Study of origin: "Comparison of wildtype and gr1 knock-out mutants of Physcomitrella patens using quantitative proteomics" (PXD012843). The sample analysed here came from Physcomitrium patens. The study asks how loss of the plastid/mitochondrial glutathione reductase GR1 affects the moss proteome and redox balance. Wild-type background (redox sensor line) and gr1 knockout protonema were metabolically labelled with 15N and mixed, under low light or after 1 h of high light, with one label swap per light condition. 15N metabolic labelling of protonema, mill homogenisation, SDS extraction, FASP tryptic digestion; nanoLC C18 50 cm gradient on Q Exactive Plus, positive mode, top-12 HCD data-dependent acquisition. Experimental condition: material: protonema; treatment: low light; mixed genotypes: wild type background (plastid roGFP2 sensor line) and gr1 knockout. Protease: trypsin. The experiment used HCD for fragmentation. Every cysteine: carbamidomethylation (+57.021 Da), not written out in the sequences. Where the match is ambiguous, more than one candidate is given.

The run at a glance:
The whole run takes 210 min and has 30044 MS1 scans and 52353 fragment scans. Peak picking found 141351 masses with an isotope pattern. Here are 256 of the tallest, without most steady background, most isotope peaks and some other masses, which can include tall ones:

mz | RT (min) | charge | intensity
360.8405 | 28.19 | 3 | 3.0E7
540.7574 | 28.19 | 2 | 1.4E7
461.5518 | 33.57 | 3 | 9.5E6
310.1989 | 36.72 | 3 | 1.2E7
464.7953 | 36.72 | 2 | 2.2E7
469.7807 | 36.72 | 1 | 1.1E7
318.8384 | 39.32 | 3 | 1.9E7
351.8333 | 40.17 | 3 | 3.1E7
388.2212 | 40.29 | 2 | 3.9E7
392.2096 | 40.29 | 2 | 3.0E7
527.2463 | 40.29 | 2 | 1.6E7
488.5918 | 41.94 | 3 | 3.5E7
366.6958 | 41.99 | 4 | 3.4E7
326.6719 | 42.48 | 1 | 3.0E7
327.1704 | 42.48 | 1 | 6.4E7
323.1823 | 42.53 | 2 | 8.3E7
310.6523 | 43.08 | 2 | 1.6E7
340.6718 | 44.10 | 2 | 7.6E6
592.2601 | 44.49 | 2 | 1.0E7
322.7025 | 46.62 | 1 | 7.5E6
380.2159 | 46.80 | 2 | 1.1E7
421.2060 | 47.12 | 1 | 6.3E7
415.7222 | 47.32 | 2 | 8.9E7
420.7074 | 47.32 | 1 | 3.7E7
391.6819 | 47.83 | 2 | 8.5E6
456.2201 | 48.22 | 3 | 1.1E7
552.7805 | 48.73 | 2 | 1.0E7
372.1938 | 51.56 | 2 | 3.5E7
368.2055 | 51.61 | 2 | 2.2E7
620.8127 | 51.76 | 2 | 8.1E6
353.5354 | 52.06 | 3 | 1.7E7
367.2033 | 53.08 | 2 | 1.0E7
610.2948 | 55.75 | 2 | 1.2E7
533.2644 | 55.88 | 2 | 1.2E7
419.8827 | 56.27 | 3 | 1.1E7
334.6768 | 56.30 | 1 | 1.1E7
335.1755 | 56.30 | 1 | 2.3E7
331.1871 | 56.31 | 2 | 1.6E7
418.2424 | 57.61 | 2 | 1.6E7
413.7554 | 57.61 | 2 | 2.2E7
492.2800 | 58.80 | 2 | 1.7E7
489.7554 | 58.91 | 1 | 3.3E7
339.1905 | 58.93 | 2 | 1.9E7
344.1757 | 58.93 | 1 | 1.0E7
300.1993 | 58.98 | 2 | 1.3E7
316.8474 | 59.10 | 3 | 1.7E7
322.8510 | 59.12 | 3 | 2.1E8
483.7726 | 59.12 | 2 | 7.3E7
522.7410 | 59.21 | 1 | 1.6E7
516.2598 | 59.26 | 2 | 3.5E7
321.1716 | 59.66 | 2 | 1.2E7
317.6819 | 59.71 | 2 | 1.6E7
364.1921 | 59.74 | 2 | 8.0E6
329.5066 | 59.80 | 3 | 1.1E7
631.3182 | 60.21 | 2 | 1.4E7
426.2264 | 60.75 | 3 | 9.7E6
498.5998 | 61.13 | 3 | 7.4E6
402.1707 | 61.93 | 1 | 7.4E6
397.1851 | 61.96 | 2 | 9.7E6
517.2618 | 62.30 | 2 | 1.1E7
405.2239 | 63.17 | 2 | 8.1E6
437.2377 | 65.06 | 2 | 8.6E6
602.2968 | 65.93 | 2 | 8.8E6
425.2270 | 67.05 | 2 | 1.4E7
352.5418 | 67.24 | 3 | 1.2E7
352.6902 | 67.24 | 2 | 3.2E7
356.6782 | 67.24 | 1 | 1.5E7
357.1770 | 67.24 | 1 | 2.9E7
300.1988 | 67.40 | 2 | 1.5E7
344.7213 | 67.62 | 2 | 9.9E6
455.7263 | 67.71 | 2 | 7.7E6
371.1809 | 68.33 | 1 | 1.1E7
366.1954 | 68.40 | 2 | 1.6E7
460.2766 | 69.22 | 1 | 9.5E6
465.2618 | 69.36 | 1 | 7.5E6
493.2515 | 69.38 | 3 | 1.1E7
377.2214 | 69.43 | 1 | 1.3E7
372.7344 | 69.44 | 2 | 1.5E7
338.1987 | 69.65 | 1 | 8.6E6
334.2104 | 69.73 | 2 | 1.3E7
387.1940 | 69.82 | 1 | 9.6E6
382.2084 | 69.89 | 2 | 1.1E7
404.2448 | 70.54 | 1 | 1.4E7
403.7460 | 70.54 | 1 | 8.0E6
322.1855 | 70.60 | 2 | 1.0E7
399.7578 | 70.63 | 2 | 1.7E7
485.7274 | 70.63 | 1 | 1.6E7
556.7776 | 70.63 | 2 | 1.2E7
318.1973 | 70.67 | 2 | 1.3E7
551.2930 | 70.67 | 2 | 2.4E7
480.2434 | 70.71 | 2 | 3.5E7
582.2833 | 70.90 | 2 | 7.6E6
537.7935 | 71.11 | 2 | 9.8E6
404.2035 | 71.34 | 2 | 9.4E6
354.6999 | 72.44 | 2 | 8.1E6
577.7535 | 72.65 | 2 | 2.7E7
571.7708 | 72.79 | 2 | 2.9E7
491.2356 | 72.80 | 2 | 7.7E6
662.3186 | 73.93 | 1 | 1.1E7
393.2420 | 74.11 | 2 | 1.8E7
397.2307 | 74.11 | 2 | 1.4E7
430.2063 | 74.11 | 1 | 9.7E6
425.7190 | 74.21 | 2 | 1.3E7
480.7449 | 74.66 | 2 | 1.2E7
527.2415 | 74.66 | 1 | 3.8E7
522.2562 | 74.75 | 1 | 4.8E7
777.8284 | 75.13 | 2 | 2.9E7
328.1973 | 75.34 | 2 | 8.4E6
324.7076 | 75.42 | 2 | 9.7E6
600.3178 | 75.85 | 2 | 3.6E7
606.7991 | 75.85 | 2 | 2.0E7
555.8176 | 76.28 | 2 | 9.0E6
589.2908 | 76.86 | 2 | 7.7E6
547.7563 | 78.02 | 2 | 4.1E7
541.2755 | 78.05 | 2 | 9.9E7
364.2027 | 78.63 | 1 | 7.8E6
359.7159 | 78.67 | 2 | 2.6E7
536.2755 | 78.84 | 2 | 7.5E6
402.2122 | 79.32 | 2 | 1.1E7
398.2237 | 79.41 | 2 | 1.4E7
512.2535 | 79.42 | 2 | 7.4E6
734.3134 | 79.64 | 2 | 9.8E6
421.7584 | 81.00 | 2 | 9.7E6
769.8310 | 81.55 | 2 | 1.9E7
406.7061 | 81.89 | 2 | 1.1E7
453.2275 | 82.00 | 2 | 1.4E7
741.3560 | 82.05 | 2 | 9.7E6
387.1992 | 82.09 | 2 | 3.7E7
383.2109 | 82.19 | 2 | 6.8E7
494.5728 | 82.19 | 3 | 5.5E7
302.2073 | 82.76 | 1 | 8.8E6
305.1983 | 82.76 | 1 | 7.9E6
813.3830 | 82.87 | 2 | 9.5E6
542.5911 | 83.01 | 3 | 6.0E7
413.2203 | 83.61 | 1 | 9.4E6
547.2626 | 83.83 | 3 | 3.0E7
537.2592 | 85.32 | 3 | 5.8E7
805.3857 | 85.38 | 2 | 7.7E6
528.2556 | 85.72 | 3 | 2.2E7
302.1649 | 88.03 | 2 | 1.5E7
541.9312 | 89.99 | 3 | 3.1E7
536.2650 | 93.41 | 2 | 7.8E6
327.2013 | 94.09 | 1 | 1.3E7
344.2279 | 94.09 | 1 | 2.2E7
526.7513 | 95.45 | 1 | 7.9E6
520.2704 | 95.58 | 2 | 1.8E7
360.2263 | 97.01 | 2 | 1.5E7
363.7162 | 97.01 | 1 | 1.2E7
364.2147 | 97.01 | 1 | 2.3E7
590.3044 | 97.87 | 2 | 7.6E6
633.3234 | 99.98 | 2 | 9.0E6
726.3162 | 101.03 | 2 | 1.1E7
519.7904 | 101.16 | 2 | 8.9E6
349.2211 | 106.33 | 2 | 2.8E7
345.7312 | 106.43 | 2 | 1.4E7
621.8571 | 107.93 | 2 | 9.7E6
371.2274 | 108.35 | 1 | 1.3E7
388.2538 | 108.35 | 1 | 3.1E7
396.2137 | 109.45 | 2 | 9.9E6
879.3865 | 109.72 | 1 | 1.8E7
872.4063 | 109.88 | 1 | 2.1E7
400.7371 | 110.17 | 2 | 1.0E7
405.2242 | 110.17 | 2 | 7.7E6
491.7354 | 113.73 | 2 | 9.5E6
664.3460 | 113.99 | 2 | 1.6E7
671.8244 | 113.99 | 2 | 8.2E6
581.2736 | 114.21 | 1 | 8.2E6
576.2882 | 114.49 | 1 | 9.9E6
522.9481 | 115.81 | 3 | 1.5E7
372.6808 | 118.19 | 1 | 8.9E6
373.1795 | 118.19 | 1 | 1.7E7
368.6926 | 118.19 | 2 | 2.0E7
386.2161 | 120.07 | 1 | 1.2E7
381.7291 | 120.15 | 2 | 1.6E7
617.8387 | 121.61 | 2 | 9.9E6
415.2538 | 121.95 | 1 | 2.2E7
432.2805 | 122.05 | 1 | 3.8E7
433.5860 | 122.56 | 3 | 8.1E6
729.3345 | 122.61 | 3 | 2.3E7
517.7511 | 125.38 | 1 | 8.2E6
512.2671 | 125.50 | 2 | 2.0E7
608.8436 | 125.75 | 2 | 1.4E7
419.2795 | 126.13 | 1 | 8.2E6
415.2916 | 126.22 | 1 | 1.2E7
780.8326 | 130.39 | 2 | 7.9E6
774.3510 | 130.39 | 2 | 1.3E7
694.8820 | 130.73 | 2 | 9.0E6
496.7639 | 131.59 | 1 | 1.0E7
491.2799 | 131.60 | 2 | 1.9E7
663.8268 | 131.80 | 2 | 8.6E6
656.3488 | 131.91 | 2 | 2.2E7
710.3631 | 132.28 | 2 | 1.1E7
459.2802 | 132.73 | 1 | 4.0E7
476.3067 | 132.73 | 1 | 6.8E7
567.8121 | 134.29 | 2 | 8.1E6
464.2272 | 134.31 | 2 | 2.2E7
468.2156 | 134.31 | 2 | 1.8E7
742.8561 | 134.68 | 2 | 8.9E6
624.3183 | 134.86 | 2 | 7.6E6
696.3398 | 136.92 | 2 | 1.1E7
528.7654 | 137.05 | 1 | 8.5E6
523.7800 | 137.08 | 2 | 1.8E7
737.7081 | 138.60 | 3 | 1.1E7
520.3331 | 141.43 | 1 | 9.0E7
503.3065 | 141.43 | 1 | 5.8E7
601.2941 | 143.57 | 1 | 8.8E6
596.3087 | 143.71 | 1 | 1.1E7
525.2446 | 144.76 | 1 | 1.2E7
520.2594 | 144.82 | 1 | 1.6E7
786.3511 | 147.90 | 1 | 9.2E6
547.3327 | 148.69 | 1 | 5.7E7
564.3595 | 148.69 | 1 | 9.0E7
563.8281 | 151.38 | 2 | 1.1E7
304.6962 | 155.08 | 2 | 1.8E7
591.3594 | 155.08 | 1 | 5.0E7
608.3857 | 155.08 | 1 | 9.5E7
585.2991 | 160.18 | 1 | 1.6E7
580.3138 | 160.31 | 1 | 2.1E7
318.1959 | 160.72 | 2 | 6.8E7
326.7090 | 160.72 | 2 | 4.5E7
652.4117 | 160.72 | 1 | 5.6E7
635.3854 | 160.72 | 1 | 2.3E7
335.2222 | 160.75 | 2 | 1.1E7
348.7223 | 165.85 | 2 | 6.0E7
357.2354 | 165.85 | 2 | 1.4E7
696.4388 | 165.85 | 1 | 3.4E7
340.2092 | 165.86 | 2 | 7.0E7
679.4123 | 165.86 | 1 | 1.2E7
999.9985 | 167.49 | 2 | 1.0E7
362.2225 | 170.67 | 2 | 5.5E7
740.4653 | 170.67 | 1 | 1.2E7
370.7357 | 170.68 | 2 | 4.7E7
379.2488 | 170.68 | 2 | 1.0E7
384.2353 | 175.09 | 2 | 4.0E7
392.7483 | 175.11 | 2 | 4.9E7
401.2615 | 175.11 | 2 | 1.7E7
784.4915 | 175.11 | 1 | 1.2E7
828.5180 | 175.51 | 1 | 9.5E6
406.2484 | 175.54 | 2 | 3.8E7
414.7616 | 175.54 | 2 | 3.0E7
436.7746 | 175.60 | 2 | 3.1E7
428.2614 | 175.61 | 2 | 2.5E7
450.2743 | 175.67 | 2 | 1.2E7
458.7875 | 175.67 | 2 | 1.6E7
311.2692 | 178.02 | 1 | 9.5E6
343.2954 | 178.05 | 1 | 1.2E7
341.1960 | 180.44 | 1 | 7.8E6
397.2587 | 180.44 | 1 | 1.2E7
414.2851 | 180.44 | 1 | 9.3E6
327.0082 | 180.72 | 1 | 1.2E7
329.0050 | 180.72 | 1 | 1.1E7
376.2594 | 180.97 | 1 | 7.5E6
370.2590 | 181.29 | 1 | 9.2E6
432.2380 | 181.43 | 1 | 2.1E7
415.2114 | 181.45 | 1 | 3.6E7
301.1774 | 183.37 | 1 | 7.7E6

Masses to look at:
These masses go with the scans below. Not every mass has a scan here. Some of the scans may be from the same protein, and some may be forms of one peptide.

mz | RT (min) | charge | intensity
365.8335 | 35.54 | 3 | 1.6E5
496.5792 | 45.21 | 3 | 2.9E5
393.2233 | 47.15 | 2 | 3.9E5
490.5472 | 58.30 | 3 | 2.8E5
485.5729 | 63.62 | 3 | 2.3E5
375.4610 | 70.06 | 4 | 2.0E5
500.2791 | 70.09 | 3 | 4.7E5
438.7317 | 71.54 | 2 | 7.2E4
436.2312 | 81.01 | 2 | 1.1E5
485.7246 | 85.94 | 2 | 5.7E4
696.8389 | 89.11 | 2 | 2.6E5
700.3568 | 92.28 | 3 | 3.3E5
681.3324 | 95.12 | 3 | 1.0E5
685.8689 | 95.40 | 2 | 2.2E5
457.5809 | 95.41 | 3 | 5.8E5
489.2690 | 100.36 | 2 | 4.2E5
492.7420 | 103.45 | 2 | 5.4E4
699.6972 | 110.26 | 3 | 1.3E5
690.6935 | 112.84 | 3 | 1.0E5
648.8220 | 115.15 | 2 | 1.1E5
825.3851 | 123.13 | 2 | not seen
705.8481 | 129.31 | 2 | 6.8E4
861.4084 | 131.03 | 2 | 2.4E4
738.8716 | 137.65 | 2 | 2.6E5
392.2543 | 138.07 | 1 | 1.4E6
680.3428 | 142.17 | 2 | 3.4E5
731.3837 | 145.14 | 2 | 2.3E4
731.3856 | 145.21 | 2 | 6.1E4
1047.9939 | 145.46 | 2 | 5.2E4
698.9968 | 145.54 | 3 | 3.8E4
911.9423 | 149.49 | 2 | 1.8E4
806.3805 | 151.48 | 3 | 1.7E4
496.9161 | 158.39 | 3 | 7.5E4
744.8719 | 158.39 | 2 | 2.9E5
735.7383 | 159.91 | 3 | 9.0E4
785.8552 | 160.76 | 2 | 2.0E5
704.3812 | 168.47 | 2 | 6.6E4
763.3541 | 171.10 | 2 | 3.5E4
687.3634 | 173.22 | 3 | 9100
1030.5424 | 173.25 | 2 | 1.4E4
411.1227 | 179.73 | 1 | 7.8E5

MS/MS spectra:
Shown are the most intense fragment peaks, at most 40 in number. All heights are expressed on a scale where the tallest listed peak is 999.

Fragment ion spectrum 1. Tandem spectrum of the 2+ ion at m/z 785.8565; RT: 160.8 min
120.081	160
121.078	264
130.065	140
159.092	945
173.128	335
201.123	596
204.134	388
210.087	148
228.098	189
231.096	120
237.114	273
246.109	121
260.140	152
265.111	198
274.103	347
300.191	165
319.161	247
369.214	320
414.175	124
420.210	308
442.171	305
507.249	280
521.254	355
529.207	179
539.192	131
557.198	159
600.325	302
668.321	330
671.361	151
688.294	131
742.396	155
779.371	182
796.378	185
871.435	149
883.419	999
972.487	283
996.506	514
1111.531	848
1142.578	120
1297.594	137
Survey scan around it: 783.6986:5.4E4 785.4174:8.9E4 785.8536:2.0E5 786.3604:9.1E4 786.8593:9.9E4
Sequences that fit:
  N[Deamidated]GTWDLSQFTTDGK, 98%
Source protein: Uncharacterized protein (LOC112278946, A9TVK0)
Assignments:
| m/z | ion |
|---|---|
| 883.419 | y(8) |
| 159.092 | imm. W |
| 1111.531 | y(10) |
| 201.123 | int LS |
| 996.506 | y(9) |
| 204.134 | y(2) |
| 521.254 | y(5) |
| 274.103 | b(3) |
| 173.128 | int LS-CO |
| 668.321 | y(6) |
| 420.210 | y(4) |
| 442.171 | b(4)-H2O |
| 319.161 | y(3) |
| 796.378 | y(7) |
| 779.371 | y(7)-NH3 |
| 120.081 | imm. F |
| 557.198 | b(5)-H2O |
| 1297.594 | y(11) |
| 688.294 | b(6) |
| 246.109 | a(3) |

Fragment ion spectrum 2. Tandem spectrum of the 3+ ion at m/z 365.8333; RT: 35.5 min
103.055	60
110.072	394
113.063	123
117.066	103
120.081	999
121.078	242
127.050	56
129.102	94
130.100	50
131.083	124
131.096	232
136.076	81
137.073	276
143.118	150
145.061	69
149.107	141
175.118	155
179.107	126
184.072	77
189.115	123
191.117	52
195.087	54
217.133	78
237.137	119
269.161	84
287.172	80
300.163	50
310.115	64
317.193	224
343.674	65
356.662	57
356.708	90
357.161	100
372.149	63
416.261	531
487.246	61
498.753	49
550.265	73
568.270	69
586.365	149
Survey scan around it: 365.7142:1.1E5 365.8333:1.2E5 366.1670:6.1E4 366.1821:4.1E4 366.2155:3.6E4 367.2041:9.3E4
Sequences that fit:
  FADGHPVHTD, 40%
Source protein: Aminotransferase class I/classII large domain-containing protein (LOC112290581, A0A2K1JMW5), if the peptide is right
Assignments:
| m/z | ion |
|---|---|
| 120.081 | imm. F |
| 110.072 | imm. H |
| 550.265 | y(5)-H2O |
| 568.270 | y(5) |
| 310.115 | int DGH |
| 372.149 | y(3) |
| 191.117 | a(2) |

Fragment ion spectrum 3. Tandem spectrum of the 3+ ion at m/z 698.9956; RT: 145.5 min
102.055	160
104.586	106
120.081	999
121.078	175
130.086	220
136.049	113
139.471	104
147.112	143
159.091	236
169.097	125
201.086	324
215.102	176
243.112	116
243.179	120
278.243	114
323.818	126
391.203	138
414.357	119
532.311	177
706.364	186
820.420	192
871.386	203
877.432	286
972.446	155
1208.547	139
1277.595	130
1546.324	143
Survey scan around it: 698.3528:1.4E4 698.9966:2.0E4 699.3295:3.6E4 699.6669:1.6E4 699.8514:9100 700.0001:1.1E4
Sequences that fit:
  VDAWDGNLFAEGNSSSGAAVK, 90%
Source protein: TCHQD class glutathione S-transferase (TCHQD5, K9Y428)
Assignments:
| m/z | ion |
|---|---|
| 120.081 | imm. F |
| 201.086 | int AE |
| 877.432 | y(10) |
| 159.091 | imm. W |
| 130.086 | y(1)-NH3 |
| 871.386 | b(8) |
| 820.420 | y(9) |
| 706.364 | y(8) |
| 532.311 | y(6) |
| 215.102 | b(2) |
| 102.055 | imm. E |
| 147.112 | y(1) |

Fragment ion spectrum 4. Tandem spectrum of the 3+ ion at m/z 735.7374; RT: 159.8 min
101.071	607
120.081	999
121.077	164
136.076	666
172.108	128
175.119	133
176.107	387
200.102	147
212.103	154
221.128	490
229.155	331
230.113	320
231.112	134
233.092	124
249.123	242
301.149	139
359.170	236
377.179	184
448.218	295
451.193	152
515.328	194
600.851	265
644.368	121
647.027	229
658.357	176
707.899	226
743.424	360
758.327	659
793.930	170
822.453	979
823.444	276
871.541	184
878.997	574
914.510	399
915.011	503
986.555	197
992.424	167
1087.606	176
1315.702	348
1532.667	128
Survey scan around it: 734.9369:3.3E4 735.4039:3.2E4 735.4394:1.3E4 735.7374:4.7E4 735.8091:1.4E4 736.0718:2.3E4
Sequences that fit:
  FTQALGTAVDLTDKVEGLGIR isolated at M+1, 99%
Source protein: Glutaredoxin-dependent peroxiredoxin (LOC112290846, A0A2K1JL46)
Assignments:
| m/z | ion |
|---|---|
| 120.081 | imm. F |
| 822.453 | y(16)(2+) |
| 101.071 | imm. Q |
| 878.997 | y(17)(2+) |
| 915.011 | y(18)(2+) M+1 |
| 221.128 | a(2) |
| 914.510 | y(18)(2+) |
| 743.424 | y(14)(2+) |
| 1315.702 | y(12) |
| 230.113 | int TQ |
| 448.218 | b(4) |
| 600.851 | y(11)(2+) |
| 249.123 | b(2) |
| 359.170 | b(3)-H2O |
| 707.899 | y(13)(2+) |
| 986.555 | y(9) |
| 515.328 | y(5) |
| 871.541 | y(8) |
| 377.179 | b(3) |
| 658.357 | y(12)(2+) |
| 1087.606 | y(10) |
| 793.930 | y(15)(2+) |
| 212.103 | int TQ-H2O |
| 200.102 | int QA |
| 301.149 | int TQA |
| 231.112 | b(2)-H2O |
| 175.119 | y(1) |
| 172.108 | int QA-CO |
| 644.368 | y(6) |

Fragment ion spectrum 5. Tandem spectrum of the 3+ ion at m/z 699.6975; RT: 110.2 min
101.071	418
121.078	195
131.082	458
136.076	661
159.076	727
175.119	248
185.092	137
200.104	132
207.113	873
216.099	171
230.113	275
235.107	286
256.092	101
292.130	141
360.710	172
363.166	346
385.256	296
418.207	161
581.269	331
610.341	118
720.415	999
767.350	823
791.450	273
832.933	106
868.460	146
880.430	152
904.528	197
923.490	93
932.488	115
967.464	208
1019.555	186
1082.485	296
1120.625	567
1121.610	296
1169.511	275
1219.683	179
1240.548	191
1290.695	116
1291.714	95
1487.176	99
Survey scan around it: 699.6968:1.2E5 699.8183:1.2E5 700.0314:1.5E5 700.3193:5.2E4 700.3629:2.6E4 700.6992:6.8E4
Sequences that fit:
  AYQAASNTAVTDLAPTHPIR, 99%
Source protein: a variant or close relative of 14-3-3 domain-containing protein (LOC112287935, A0A7I4EYS6)
Assignments:
| m/z | ion |
|---|---|
| 720.415 | y(6) |
| 207.113 | a(2) |
| 159.076 | int AS |
| 136.076 | imm. Y |
| 131.082 | int AS-CO |
| 101.071 | imm. Q |
| 363.166 | b(3) |
| 385.256 | y(3) |
| 235.107 | b(2) |
| 230.113 | int AAS |
| 791.450 | y(7) |
| 175.119 | y(1) |
| 904.528 | y(8) |
| 1019.555 | y(9) |
| 1219.683 | y(11) |
| 360.710 | y(6)(2+) |
| 216.099 | int NT |
| 292.130 | int YQ |
| 200.104 | int QA |
| 610.341 | y(11)(2+) |

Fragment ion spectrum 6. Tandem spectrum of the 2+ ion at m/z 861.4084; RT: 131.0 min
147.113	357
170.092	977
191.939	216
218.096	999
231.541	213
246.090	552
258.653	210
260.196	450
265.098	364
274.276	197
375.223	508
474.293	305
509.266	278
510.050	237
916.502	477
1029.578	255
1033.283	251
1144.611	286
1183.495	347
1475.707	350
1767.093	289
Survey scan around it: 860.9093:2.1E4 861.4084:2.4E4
Sequences that fit:
  NMSDEDINQTVVDLK isolated at M+1, 99%
Source protein: Large ribosomal subunit protein uL29c (LOC112292477, A0A2K1JDX7)
Assignments:
| m/z | ion |
|---|---|
| 218.096 | a(2) |
| 246.090 | b(2) |
| 375.223 | y(3) |
| 916.502 | y(8) |
| 260.196 | y(2) |
| 147.113 | y(1) |
| 1475.707 | y(13) |
| 474.293 | y(4) |
| 1144.611 | y(10) |
| 1029.578 | y(9) |

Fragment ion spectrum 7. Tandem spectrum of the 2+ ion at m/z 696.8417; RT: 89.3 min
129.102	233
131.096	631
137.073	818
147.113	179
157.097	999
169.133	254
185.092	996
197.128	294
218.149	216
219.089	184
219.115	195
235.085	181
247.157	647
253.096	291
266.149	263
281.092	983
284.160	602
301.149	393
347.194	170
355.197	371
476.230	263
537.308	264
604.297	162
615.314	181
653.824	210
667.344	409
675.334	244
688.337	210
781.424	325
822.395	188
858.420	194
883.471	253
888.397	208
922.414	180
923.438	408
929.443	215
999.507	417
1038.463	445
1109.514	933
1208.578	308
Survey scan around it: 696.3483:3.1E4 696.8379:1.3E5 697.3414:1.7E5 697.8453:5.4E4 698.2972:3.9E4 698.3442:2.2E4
Sequences that fit:
  SPVADTFAQEEAK, 90%
Source protein: Ribonuclease (LOC112289602, A9TJW2)
Assignments:
| m/z | ion |
|---|---|
| 157.097 | a(2) |
| 185.092 | b(2) |
| 1109.514 | y(10) |
| 284.160 | b(3) |
| 1038.463 | y(9) |
| 923.438 | y(8) |
| 355.197 | b(4) |
| 1208.578 | y(11) |
| 197.128 | int PV |
| 266.149 | b(3)-H2O |
| 476.230 | y(4) |
| 169.133 | int PV-CO |
| 675.334 | y(6) |
| 129.102 | y(1)-H2O |
| 218.149 | y(2) |
| 822.395 | y(7) |
| 147.113 | y(1) |
| 347.194 | y(3) |
| 604.297 | y(5) |

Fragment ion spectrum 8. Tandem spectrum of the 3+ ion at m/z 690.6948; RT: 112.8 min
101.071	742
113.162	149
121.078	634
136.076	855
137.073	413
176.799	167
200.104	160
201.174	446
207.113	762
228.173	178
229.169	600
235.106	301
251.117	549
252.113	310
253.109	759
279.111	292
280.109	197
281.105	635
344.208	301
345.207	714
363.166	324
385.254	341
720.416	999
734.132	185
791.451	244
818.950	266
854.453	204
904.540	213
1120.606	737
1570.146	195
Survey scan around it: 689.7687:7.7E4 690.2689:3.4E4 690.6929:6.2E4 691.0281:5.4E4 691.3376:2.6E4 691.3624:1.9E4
Sequences that fit:
  AYQAASSTAVTDLAPTHPIR, 90%
Source protein: a variant or close relative of 14-3-3 domain-containing protein (LOC112287935, A0A7I4EYS6)
Assignments:
| m/z | ion |
|---|---|
| 720.416 | y(6) |
| 136.076 | imm. Y |
| 207.113 | a(2) |
| 101.071 | imm. Q |
| 1120.606 | y(10) |
| 385.254 | y(3) |
| 363.166 | b(3) |
| 235.106 | b(2) |
| 791.451 | y(7) |
| 904.540 | y(8) |
| 854.453 | y(17)(2+) |
| 200.104 | int QA |

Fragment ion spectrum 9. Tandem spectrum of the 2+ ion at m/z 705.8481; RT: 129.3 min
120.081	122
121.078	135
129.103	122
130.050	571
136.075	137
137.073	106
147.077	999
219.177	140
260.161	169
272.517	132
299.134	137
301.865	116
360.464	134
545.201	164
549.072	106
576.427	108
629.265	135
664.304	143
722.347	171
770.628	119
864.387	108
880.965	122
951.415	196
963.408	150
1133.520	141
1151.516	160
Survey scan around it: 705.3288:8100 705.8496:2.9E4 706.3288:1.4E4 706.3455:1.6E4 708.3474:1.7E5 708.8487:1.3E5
Sequences that fit:
  DSPATHINDLSLQ, 90%
Source protein: Ribonuclease (LOC112289602, A9TJW2)
Assignments:
| m/z | ion |
|---|---|
| 147.077 | y(1) |
| 130.050 | y(1)-NH3 |
| 951.415 | b(9) |
| 722.347 | b(7) |
| 260.161 | y(2) |
| 1133.520 | b(11)-H2O |

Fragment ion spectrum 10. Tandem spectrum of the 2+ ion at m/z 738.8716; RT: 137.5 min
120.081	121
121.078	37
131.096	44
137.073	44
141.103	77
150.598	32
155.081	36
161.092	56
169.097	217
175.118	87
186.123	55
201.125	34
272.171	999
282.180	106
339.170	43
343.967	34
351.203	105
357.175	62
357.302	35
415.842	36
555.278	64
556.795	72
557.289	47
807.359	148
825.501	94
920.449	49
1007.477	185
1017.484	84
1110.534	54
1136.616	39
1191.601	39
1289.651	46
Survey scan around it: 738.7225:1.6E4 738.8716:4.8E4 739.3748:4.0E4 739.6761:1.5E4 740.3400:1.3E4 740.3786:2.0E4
Sequences that fit:
  TSPALSLGTFDDPR, 99%
Source protein: Uncharacterized protein (LOC112278946, A9TVK0)
Assignments:
| m/z | ion |
|---|---|
| 272.171 | y(2) |
| 169.097 | int PA |
| 1007.477 | y(9) |
| 807.359 | y(7) |
| 120.081 | imm. F |
| 282.180 | int PAL |
| 175.118 | y(1) |
| 141.103 | int PA-CO |
| 357.175 | b(4) |
| 161.092 | a(2) |
| 920.449 | y(8) |
| 557.289 | b(6) |
| 339.170 | b(4)-H2O |
| 1191.601 | y(11) |
| 201.125 | int LS |

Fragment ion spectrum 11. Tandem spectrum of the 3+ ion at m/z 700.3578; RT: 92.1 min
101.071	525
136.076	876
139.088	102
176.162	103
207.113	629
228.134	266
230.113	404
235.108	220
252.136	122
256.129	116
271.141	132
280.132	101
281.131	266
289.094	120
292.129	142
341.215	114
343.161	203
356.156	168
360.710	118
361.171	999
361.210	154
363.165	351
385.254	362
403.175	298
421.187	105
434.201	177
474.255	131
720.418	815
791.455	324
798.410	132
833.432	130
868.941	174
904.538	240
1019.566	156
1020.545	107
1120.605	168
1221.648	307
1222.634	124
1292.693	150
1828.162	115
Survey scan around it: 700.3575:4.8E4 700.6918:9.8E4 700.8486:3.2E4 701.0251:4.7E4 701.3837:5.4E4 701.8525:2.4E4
Sequences that fit:
  AYQAASNTATTDLAPTHPIR, 99%
Source protein: 14-3-3 domain-containing protein (LOC112287935, A0A7I4EYS6)
Assignments:
| m/z | ion |
|---|---|
| 136.076 | imm. Y |
| 720.418 | y(6) |
| 207.113 | a(2) |
| 101.071 | imm. Q |
| 230.113 | int AAS |
| 385.254 | y(3) |
| 363.165 | b(3) |
| 791.455 | y(7) |
| 1221.648 | y(11) |
| 904.538 | y(8) |
| 235.108 | b(2) |
| 434.201 | b(4) |
| 868.941 | y(17)(2+) |
| 1120.605 | y(10) |
| 1019.566 | y(9) |
| 1292.693 | y(12) |
| 292.129 | int YQ |
| 271.141 | int QAA |
| 833.432 | y(16)(2+) |
| 360.710 | y(6)(2+) |

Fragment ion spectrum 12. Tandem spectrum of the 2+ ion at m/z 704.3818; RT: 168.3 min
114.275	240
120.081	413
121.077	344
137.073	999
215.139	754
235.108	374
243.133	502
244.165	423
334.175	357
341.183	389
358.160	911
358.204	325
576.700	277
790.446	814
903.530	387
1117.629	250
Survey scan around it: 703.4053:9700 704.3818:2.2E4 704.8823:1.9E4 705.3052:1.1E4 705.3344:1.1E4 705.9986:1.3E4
Sequences that fit:
  LEDFISFVVNPK, 99%
Source protein: Phosphoinositide phospholipase C (LOC112273218, A9TA87)
Assignments:
| m/z | ion |
|---|---|
| 358.160 | b(3) |
| 790.446 | y(7) |
| 215.139 | a(2) |
| 243.133 | b(2) |
| 244.165 | y(2) |
| 120.081 | imm. F |
| 341.183 | y(3)-NH3 |
| 903.530 | y(8) |
| 235.108 | int SF |
| 334.175 | int SFV |
| 358.204 | y(3) |

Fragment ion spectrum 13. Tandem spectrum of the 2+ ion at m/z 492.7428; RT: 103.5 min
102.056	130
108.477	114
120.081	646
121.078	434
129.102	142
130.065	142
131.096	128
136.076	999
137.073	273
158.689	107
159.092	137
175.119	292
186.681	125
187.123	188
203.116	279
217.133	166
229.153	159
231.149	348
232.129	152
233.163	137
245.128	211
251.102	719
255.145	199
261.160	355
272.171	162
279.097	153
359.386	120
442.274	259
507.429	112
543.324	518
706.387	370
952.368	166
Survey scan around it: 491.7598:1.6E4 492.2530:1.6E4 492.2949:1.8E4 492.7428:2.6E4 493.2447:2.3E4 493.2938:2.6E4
Sequences that fit:
  DYYTGLPR, 99%
Source protein: Arginine/serine-rich splicing factor SCL33 transcript I (SCL33, M1H5B0)
Assignments:
| m/z | ion |
|---|---|
| 136.076 | imm. Y |
| 251.102 | a(2) |
| 543.324 | y(5) |
| 706.387 | y(6) |
| 175.119 | y(1) |
| 442.274 | y(4) |
| 255.145 | y(2)-NH3 |
| 272.171 | y(2) |
| 279.097 | b(2) |

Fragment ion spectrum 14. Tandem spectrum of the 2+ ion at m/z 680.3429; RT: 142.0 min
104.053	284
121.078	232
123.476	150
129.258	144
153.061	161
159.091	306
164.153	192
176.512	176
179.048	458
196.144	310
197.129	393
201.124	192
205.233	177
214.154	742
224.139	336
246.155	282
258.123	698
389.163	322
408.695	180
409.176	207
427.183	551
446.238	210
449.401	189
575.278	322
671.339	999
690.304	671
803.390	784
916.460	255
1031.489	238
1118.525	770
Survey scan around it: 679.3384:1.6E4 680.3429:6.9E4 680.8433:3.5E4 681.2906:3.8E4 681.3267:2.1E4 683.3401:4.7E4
Sequences that fit:
  QLSDLLDEAEAR, 99%
Source protein: TCHQD class glutathione S-transferase (TCHQD5, K9Y428)
Assignments:
| m/z | ion |
|---|---|
| 671.339 | precursor-H2O(2+) |
| 803.390 | y(7) |
| 1118.525 | y(10) |
| 214.154 | a(2) |
| 690.304 | y(6) |
| 427.183 | b(4)-NH3 |
| 224.139 | b(2)-H2O |
| 575.278 | y(5) |
| 246.155 | y(2) |
| 916.460 | y(8) |
| 1031.489 | y(9) |
| 446.238 | y(4) |
| 201.124 | int LS |

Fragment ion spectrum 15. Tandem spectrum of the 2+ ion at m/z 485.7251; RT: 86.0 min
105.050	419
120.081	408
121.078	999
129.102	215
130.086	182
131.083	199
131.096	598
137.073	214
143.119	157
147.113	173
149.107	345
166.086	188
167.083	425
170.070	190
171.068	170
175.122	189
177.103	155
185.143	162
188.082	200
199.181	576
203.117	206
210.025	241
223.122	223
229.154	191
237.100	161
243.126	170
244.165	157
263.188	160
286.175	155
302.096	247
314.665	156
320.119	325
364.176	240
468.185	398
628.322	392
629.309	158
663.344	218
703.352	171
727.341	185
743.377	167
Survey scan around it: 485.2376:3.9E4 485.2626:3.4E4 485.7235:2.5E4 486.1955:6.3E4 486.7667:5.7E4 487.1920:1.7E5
Sequences that fit: no peptide assigned

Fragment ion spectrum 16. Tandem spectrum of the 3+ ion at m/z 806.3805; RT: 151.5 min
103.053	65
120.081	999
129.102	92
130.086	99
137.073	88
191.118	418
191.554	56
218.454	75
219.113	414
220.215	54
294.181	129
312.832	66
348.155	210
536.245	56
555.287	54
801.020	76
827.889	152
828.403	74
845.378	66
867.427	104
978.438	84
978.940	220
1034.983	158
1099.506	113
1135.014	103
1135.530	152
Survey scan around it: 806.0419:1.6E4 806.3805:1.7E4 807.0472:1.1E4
Sequences that fit:
  FAELDADQRPFSPEEENFFK isolated at M+1, 90%
Source protein: Peptidase S49 domain-containing protein (LOC112280451, A0A2K1KUG2)
Assignments:
| m/z | ion |
|---|---|
| 120.081 | imm. F |
| 191.118 | a(2) |
| 219.113 | b(2) |
| 978.940 | y(16)(2+) M+1 |
| 348.155 | b(3) |
| 1034.983 | y(17)(2+) |
| 827.889 | y(13)(2+) |
| 294.181 | y(2) |
| 1099.506 | y(18)(2+) |
| 1135.014 | y(19)(2+) |
| 130.086 | y(1)-NH3 |
| 129.102 | y(1)-H2O |
| 978.438 | y(16)(2+) |
| 555.287 | y(4) |

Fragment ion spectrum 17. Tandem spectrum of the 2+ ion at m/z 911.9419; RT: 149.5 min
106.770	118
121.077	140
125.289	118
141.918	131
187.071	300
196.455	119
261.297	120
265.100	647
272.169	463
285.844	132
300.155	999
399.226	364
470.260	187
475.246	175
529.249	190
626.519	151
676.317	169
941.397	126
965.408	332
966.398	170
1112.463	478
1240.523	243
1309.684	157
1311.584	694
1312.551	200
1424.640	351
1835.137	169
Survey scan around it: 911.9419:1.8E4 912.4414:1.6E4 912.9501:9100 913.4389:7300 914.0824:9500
Sequences that fit:
  GELVIAQFSSDNSWNR, 99%
Source protein: Ribonuclease (LOC112289602, A9TJW2)
Assignments:
| m/z | ion |
|---|---|
| 300.155 | b(3) |
| 1311.584 | y(11) |
| 1112.463 | y(9) |
| 399.226 | b(4) |
| 1424.640 | y(12) |
| 965.408 | y(8) |
| 187.071 | b(2) |
| 1240.523 | y(10) |
| 475.246 | y(3) |
| 676.317 | y(5) |

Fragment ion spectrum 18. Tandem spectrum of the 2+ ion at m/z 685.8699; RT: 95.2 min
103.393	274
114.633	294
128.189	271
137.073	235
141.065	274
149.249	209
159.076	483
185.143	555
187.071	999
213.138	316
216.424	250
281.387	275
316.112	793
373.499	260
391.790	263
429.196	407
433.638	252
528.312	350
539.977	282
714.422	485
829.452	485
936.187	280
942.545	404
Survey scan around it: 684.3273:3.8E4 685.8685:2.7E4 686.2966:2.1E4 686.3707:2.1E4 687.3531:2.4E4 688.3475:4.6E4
Sequences that fit:
  DAELLDSRPNIK, 90%
Source protein: TCHQD class glutathione S-transferase (TCHQD5, K9Y428)
Assignments:
| m/z | ion |
|---|---|
| 187.071 | b(2) |
| 316.112 | b(3) |
| 829.452 | y(7) |
| 714.422 | y(6) |
| 159.076 | a(2) |
| 429.196 | b(4) |
| 942.545 | y(8) |
| 528.312 | y(9)(2+) |

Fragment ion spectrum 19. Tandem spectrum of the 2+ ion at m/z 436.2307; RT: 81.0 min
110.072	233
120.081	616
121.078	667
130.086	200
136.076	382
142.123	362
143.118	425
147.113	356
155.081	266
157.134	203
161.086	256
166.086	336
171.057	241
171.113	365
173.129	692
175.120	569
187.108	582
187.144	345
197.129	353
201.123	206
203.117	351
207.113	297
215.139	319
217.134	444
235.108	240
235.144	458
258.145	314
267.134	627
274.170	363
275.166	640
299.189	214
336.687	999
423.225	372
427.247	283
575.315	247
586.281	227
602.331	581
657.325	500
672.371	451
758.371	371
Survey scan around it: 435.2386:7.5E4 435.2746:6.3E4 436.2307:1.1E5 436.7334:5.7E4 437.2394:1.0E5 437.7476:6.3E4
Sequences that fit:
  LTAYFEK, 95%
Source protein: AMP-activated protein kinase glycogen-binding domain-containing protein (LOC112276432, A0A2K1L204)
Assignments:
| m/z | ion |
|---|---|
| 120.081 | imm. F |
| 657.325 | y(5) |
| 136.076 | imm. Y |
| 423.225 | y(3) |
| 758.371 | y(6) |
| 147.113 | y(1) |
| 197.129 | b(2)-H2O |
| 187.144 | a(2) |
| 215.139 | b(2) |
| 258.145 | y(2)-H2O |
| 586.281 | y(4) |
| 130.086 | y(1)-NH3 |

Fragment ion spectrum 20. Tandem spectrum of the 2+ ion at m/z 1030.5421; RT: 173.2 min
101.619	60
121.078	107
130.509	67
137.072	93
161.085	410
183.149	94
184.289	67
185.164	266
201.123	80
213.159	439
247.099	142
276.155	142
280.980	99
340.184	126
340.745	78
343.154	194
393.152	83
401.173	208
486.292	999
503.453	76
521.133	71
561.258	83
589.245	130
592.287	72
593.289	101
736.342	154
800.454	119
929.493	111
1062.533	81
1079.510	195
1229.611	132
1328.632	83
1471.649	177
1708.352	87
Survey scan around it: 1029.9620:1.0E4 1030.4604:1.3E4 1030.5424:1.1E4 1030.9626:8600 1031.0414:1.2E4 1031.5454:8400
Sequences that fit:
  VLLSGDFVNWESQVPLEK, 90%
Source protein: AMP-activated protein kinase glycogen-binding domain-containing protein (LOC112276432, A0A2K1L204)
Assignments:
| m/z | ion |
|---|---|
| 486.292 | y(4) |
| 213.159 | b(2) |
| 185.164 | a(2) |
| 276.155 | y(2) |
| 1229.611 | y(10) |
| 340.184 | int PLE |
| 800.454 | y(7) |
| 929.493 | y(8) |
| 201.123 | int LS |

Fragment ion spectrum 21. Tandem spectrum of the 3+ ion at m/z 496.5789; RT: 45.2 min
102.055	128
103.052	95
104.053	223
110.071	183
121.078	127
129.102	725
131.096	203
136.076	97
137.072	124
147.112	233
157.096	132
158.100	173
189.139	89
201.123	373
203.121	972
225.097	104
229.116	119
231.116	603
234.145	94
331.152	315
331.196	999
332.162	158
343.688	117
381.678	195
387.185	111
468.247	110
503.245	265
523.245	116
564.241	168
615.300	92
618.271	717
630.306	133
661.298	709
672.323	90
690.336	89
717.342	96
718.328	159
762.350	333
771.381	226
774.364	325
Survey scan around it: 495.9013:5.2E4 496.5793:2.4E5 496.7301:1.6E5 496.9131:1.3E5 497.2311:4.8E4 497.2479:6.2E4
Sequences that fit:
  VEKEEVGVDGDPSK, 99%
Source protein: Long-chain-fatty-acid--CoA ligase (LOC112280039, A9S4H4)
Assignments:
| m/z | ion |
|---|---|
| 331.196 | y(3) |
| 129.102 | y(1)-H2O |
| 618.271 | y(6) |
| 201.123 | a(2) |
| 774.364 | y(8) |
| 503.245 | y(5) |
| 147.112 | y(1) |
| 771.381 | b(7) |
| 630.306 | y(12)(2+) |
| 157.096 | y(3)-H2O(2+) |
| 102.055 | imm. E |
| 229.116 | b(2) |
| 387.185 | int EKE |
| 468.247 | b(4)-H2O |
| 717.342 | y(7) |
| 234.145 | y(2) |
| 615.300 | b(5) |

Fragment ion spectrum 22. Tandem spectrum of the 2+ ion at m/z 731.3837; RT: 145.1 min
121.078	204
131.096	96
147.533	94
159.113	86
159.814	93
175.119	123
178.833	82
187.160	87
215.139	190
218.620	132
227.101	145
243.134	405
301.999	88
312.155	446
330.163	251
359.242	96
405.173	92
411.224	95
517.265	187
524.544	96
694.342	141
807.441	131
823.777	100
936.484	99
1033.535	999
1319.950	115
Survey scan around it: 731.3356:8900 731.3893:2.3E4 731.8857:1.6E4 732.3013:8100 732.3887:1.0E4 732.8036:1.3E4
Sequences that fit:
  LESVPELGYDALR, 99%
Source protein: Long-chain-fatty-acid--CoA ligase (LOC112280039, A9S4H4)
Assignments:
| m/z | ion |
|---|---|
| 1033.535 | y(9) |
| 312.155 | b(3)-H2O |
| 243.134 | b(2) |
| 330.163 | b(3) |
| 215.139 | a(2) |
| 517.265 | y(9)(2+) |
| 227.101 | int PE |
| 694.342 | y(6) |
| 807.441 | y(7) |
| 175.119 | y(1) |
| 936.484 | y(8) |
| 359.242 | y(3) |
| 411.224 | b(4)-H2O |

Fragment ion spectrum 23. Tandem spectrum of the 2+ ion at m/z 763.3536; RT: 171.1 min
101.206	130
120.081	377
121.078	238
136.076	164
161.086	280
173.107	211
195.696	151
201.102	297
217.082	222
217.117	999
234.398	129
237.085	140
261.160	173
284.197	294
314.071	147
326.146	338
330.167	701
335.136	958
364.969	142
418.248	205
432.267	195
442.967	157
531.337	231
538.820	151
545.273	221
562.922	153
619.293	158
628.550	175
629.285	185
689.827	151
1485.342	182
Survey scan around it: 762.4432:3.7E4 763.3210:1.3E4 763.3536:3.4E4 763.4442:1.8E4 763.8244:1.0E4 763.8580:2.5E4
Sequences that fit:
  TDIIFFCSPNNPT, 70%
Source protein: Aminotransferase class I/classII large domain-containing protein (LOC112290581, A0A2K1JMW5), if the peptide is right
Assignments:
| m/z | ion |
|---|---|
| 217.117 | y(2) |
| 330.167 | b(3) |
| 120.081 | imm. F |
| 326.146 | int PNN |
| 217.082 | b(2) |
| 629.285 | y(6) |

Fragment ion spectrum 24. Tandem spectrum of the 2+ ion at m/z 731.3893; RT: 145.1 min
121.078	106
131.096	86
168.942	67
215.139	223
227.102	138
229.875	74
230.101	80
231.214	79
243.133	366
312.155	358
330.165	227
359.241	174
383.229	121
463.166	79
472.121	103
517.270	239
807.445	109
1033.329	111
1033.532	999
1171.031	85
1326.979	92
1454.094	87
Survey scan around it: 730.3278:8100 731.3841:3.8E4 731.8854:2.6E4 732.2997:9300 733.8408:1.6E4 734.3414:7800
The same precursor as scan 22 and at about the same time. The peaks in common include scan 22's b(2), b(3), y(3), y(7), y(9) and y(9)(2+).
Sequences that fit:
  LESVPELGYDALR, 90%
Source protein: Long-chain-fatty-acid--CoA ligase (LOC112280039, A9S4H4)
Assignments:
| m/z | ion |
|---|---|
| 1033.532 | y(9) |
| 243.133 | b(2) |
| 312.155 | b(3)-H2O |
| 517.270 | y(9)(2+) |
| 330.165 | b(3) |
| 215.139 | a(2) |
| 359.241 | y(3) |
| 227.102 | int PE |
| 807.445 | y(7) |

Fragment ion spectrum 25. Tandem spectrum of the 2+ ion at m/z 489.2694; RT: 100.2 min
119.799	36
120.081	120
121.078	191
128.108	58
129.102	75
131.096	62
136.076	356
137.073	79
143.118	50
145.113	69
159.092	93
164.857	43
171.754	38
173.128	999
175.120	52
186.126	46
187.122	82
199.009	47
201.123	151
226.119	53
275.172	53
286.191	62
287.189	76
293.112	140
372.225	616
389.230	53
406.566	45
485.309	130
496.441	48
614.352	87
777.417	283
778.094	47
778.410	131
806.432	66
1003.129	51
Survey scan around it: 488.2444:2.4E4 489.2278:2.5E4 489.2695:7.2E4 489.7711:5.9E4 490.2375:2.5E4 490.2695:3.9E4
Sequences that fit:
  SIYEIPGAK, 99%
Source protein: Aminotransferase class I/classII large domain-containing protein (LOC112290581, A0A2K1JMW5)
Assignments:
| m/z | ion |
|---|---|
| 173.128 | a(2) |
| 372.225 | y(4) |
| 136.076 | imm. Y |
| 777.417 | y(7) |
| 201.123 | b(2) |
| 293.112 | int YE |
| 485.309 | y(5) |
| 614.352 | y(6) |
| 129.102 | y(1)-H2O |
| 275.172 | y(3) |
| 226.119 | int PGA |

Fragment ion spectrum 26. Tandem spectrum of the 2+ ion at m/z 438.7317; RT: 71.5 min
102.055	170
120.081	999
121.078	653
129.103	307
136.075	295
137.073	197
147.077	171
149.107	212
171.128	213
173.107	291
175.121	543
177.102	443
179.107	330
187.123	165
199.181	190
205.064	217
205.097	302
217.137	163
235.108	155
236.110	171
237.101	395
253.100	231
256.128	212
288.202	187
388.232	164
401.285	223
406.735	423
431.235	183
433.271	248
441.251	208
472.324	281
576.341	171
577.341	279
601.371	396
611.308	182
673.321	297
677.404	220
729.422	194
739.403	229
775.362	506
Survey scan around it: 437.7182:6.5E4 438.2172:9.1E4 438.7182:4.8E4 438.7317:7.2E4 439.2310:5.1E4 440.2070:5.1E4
Sequences that fit:
  M[Oxidation]GAEALLR, 90%
Source protein: Phosphoinositide phospholipase C (LOC112273218, A9TA87)
Assignments:
| m/z | ion |
|---|---|
| 175.121 | y(1) |
| 406.735 | precursor-CH4SO(2+) |
| 601.371 | y(5) |
| 472.324 | y(4) |
| 401.285 | y(3) |
| 205.064 | b(2) |
| 729.422 | y(7) |
| 288.202 | y(2) |
| 102.055 | imm. E |

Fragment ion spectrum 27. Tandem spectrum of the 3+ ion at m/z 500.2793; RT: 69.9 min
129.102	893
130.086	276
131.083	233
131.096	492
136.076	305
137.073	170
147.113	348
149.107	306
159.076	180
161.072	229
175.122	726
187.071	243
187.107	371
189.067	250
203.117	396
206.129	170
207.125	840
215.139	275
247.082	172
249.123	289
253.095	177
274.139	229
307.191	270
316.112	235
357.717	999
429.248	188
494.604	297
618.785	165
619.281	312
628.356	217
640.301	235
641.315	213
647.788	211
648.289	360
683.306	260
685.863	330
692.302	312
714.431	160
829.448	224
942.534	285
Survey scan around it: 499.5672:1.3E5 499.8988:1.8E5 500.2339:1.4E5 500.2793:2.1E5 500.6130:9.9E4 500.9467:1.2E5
Compared with scan 18, this peptide measures about 128.09 Da heavier. Recurring here: that scan's y(6), y(7) and y(8).
Sequences that fit:
  KDAELLDSRPNIK, 99%
Source protein: TCHQD class glutathione S-transferase (TCHQD5, K9Y428)
Assignments:
| m/z | ion |
|---|---|
| 357.717 | y(6)(2+) |
| 129.102 | y(1)-H2O |
| 147.113 | y(1) |
| 685.863 | y(12)(2+) |
| 494.604 | precursor-NH3(3+) |
| 942.534 | y(8) |
| 130.086 | y(1)-NH3 |
| 316.112 | int DAE |
| 829.448 | y(7) |
| 628.356 | y(11)(2+) |
| 714.431 | y(6) |

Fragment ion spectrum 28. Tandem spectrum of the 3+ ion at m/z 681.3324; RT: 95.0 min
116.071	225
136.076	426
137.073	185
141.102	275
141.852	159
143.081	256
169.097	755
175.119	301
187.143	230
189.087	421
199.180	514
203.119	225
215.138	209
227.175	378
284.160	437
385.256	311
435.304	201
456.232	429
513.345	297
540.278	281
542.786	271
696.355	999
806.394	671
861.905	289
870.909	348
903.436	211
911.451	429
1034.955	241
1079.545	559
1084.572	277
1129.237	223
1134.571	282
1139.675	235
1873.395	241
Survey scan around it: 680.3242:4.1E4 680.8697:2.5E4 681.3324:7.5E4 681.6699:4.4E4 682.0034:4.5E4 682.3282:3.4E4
Sequences that fit:
  STLEGYSGYGAEQGEKPLR, 90%
Source protein: Aminotransferase class I/classII large domain-containing protein (LOC112290581, A0A2K1JMW5)
Assignments:
| m/z | ion |
|---|---|
| 696.355 | y(13)(2+) |
| 806.394 | y(15)(2+) |
| 284.160 | b(3)-H2O |
| 136.076 | imm. Y |
| 189.087 | b(2) |
| 870.909 | y(16)(2+) |
| 385.256 | y(3) |
| 175.119 | y(1) |
| 513.345 | y(4) |
| 861.905 | y(16)-H2O(2+) |
| 1084.572 | y(10) |
| 542.786 | y(10)(2+) |
| 187.143 | int TL-CO |
| 215.138 | int TL |

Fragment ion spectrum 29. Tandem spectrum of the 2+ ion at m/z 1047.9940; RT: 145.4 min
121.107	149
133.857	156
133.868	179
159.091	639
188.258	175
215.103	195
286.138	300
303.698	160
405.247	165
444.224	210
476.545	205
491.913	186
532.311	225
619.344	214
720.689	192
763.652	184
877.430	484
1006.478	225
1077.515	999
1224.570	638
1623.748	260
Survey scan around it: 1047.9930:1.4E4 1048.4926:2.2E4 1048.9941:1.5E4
The same neutral mass as scan 3, in a different charge state and at about the same time. The peaks in common include scan 3's b(2), y(6) and y(10).
Sequences that fit:
  VDAWDGNLFAEGNSSSGAAVK, 90%
Source protein: TCHQD class glutathione S-transferase (TCHQD5, K9Y428)
Assignments:
| m/z | ion |
|---|---|
| 1077.515 | y(12) |
| 159.091 | imm. W |
| 1224.570 | y(13) |
| 877.430 | y(10) |
| 286.138 | b(3) |
| 1623.748 | y(17) |
| 1006.478 | y(11) |
| 532.311 | y(6) |
| 619.344 | y(7) |
| 215.103 | b(2) |

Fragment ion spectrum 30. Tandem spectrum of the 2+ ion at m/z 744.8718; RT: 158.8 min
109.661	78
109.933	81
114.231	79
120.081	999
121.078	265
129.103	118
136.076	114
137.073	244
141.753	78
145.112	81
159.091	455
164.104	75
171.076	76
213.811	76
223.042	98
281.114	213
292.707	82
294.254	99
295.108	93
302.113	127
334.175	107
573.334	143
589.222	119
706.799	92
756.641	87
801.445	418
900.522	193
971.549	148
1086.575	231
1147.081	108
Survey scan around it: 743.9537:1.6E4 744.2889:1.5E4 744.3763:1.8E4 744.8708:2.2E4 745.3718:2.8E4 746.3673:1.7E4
Sequences that fit:
  TDWDAVIDAEVVR, 90%
Source protein: Uncharacterized protein (LOC112278946, A9TVK0)
Assignments:
| m/z | ion |
|---|---|
| 159.091 | imm. W |
| 801.445 | y(7) |
| 1086.575 | y(10) |
| 971.549 | y(9) |
| 573.334 | y(5) |
| 589.222 | b(5) |

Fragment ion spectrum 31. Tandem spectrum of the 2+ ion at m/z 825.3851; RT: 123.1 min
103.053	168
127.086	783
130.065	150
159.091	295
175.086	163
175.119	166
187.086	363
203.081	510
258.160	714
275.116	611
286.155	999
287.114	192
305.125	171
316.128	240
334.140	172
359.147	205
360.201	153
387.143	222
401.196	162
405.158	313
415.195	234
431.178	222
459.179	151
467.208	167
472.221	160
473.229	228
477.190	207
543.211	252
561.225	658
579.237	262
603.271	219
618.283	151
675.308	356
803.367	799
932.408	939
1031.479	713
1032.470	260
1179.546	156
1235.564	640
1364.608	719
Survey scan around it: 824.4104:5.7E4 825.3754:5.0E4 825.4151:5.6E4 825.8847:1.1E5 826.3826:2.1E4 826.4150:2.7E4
Sequences that fit:
  VWEGFVEGQEEANR, 99%
Source protein: Ribonuclease (LOC112289602, A9TJW2)
Assignments:
| m/z | ion |
|---|---|
| 286.155 | b(2) |
| 932.408 | y(8) |
| 803.367 | y(7) |
| 1364.608 | y(12) |
| 258.160 | a(2) |
| 1031.479 | y(9) |
| 1235.564 | y(11) |
| 159.091 | imm. W |
| 1032.470 | b(9) |
| 316.128 | int WE |
| 415.195 | b(3) |
| 334.140 | int EGF |
| 175.119 | y(1) |
| 472.221 | b(4) |
| 360.201 | y(3) |
| 618.283 | y(5) |

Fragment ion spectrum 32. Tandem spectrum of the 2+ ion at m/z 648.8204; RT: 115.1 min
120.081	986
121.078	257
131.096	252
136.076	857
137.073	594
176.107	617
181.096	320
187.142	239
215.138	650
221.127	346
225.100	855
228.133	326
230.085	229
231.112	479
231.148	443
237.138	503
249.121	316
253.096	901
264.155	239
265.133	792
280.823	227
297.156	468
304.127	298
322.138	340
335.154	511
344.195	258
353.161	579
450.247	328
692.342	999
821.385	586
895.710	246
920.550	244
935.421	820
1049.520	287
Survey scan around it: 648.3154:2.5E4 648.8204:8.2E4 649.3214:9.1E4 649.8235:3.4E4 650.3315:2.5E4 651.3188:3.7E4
Sequences that fit:
  FTLNEGNAGAFR, 90%
Source protein: DUF7748 domain-containing protein (PHYPA_028661, A0A2K1IFL9)
Assignments:
| m/z | ion |
|---|---|
| 692.342 | y(7) |
| 120.081 | imm. F |
| 935.421 | y(9) |
| 821.385 | y(8) |
| 231.112 | b(2)-H2O |
| 221.127 | a(2) |
| 450.247 | y(4) |
| 249.121 | b(2) |
| 344.195 | b(3)-H2O |

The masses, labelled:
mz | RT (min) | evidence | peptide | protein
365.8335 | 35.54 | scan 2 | FADGHPVHTD (only a guess) | Aminotransferase class I/classII large domain-containing protein (A0A2K1JMW5), if the peptide is right
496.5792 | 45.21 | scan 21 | VEKEEVGVDGDPSK | Long-chain-fatty-acid--CoA ligase (A9S4H4)
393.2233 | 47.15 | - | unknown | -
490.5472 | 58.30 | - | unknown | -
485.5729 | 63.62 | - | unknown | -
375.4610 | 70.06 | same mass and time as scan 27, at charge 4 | KDAELLDSRPNIK | TCHQD5
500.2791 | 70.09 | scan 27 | KDAELLDSRPNIK | TCHQD5
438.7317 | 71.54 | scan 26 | M[Oxidation]GAEALLR | Phosphoinositide phospholipase C (A9TA87)
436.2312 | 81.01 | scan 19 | LTAYFEK | AMP-activated protein kinase glycogen-binding domain-containing protein (A0A2K1L204)
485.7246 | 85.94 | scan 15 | unknown | -
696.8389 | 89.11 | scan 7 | SPVADTFAQEEAK | Ribonuclease (A9TJW2)
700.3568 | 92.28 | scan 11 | AYQAASNTATTDLAPTHPIR | 14-3-3 domain-containing protein (A0A7I4EYS6)
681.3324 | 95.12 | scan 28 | STLEGYSGYGAEQGEKPLR | Aminotransferase class I/classII large domain-containing protein (A0A2K1JMW5)
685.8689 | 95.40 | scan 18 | DAELLDSRPNIK | TCHQD5
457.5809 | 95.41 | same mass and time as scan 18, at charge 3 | DAELLDSRPNIK | TCHQD5
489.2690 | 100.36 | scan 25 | SIYEIPGAK | Aminotransferase class I/classII large domain-containing protein (A0A2K1JMW5)
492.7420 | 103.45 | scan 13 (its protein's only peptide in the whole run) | DYYTGLPR | SCL33 (rests on one peptide)
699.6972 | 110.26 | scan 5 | AYQAASNTAVTDLAPTHPIR | a variant or close relative of 14-3-3 domain-containing protein (A0A7I4EYS6)
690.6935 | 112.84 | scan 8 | AYQAASSTAVTDLAPTHPIR | a variant or close relative of 14-3-3 domain-containing protein (A0A7I4EYS6)
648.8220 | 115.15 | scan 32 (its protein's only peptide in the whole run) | FTLNEGNAGAFR | DUF7748 domain-containing protein (A0A2K1IFL9) (rests on one peptide)
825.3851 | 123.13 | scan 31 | VWEGFVEGQEEANR | Ribonuclease (A9TJW2)
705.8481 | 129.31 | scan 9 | DSPATHINDLSLQ | Ribonuclease (A9TJW2)
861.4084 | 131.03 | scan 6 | NMSDEDINQTVVDLK isolated at M+1 | Large ribosomal subunit protein uL29c (A0A2K1JDX7)
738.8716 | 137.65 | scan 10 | TSPALSLGTFDDPR | Uncharacterized protein (A9TVK0)
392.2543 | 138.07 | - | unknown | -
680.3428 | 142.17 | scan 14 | QLSDLLDEAEAR | TCHQD5
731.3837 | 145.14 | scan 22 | LESVPELGYDALR | Long-chain-fatty-acid--CoA ligase (A9S4H4)
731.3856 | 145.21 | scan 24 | LESVPELGYDALR | Long-chain-fatty-acid--CoA ligase (A9S4H4)
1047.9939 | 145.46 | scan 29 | VDAWDGNLFAEGNSSSGAAVK | TCHQD5
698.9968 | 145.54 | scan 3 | VDAWDGNLFAEGNSSSGAAVK | TCHQD5
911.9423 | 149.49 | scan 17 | GELVIAQFSSDNSWNR | Ribonuclease (A9TJW2)
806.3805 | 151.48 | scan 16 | FAELDADQRPFSPEEENFFK isolated at M+1 | Peptidase S49 domain-containing protein (A0A2K1KUG2)
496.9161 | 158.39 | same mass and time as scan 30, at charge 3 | TDWDAVIDAEVVR | Uncharacterized protein (A9TVK0)
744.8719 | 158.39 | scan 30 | TDWDAVIDAEVVR | Uncharacterized protein (A9TVK0)
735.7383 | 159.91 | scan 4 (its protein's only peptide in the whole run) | FTQALGTAVDLTDKVEGLGIR isolated at M+1 | Glutaredoxin-dependent peroxiredoxin (A0A2K1JL46) (rests on one peptide)
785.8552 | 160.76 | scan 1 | N[Deamidated]GTWDLSQFTTDGK | Uncharacterized protein (A9TVK0)
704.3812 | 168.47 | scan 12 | LEDFISFVVNPK | Phosphoinositide phospholipase C (A9TA87)
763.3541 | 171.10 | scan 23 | TDIIFFCSPNNPT (uncertain) | Aminotransferase class I/classII large domain-containing protein (A0A2K1JMW5), if the peptide is right
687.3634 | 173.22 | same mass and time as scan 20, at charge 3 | VLLSGDFVNWESQVPLEK | AMP-activated protein kinase glycogen-binding domain-containing protein (A0A2K1L204)
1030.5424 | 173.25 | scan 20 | VLLSGDFVNWESQVPLEK | AMP-activated protein kinase glycogen-binding domain-containing protein (A0A2K1L204)
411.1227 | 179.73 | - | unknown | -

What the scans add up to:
- Scans 1, 10 and 30: 3 peptides of Uncharacterized protein (LOC112278946, A9TVK0). These scans cover residues 136-149 and 152-178 of its 304 residues.
- Scans 3, 14, 18, 27 and 29: 4 peptides of TCHQD class glutathione S-transferase (TCHQD5, K9Y428). These scans cover residues 218-238, 288-299 and 330-342 of its 387 residues.
- Scans 5, 8 and 11: 3 peptides of 14-3-3 domain-containing protein (LOC112287935, A0A7I4EYS6) or of its close relatives.
- Scans 7, 9, 17 and 31: 4 peptides of Ribonuclease (LOC112289602, A9TJW2). These scans cover residues 221-233, 559-571, 712-725 and 788-803 of its 990 residues.
- Scans 12 and 26: 2 peptides of Phosphoinositide phospholipase C (LOC112273218, A9TA87). These scans cover residues 33-40 and 80-91 of its 616 residues.
- Scans 19 and 20: 2 peptides of AMP-activated protein kinase glycogen-binding domain-containing protein (LOC112276432, A0A2K1L204). These scans cover residues 111-128 and 264-270 of its 358 residues.
- Scans 21, 22 and 24: 2 peptides of Long-chain-fatty-acid--CoA ligase (LOC112280039, A9S4H4). These scans cover residues 10-23 and 451-463 of its 662 residues.
- Scans 25 and 28: 2 peptides of Aminotransferase class I/classII large domain-containing protein (LOC112290581, A0A2K1JMW5). These scans cover residues 129-147 and 294-302 of its 472 residues. Scans 2 and 23 may belong here too.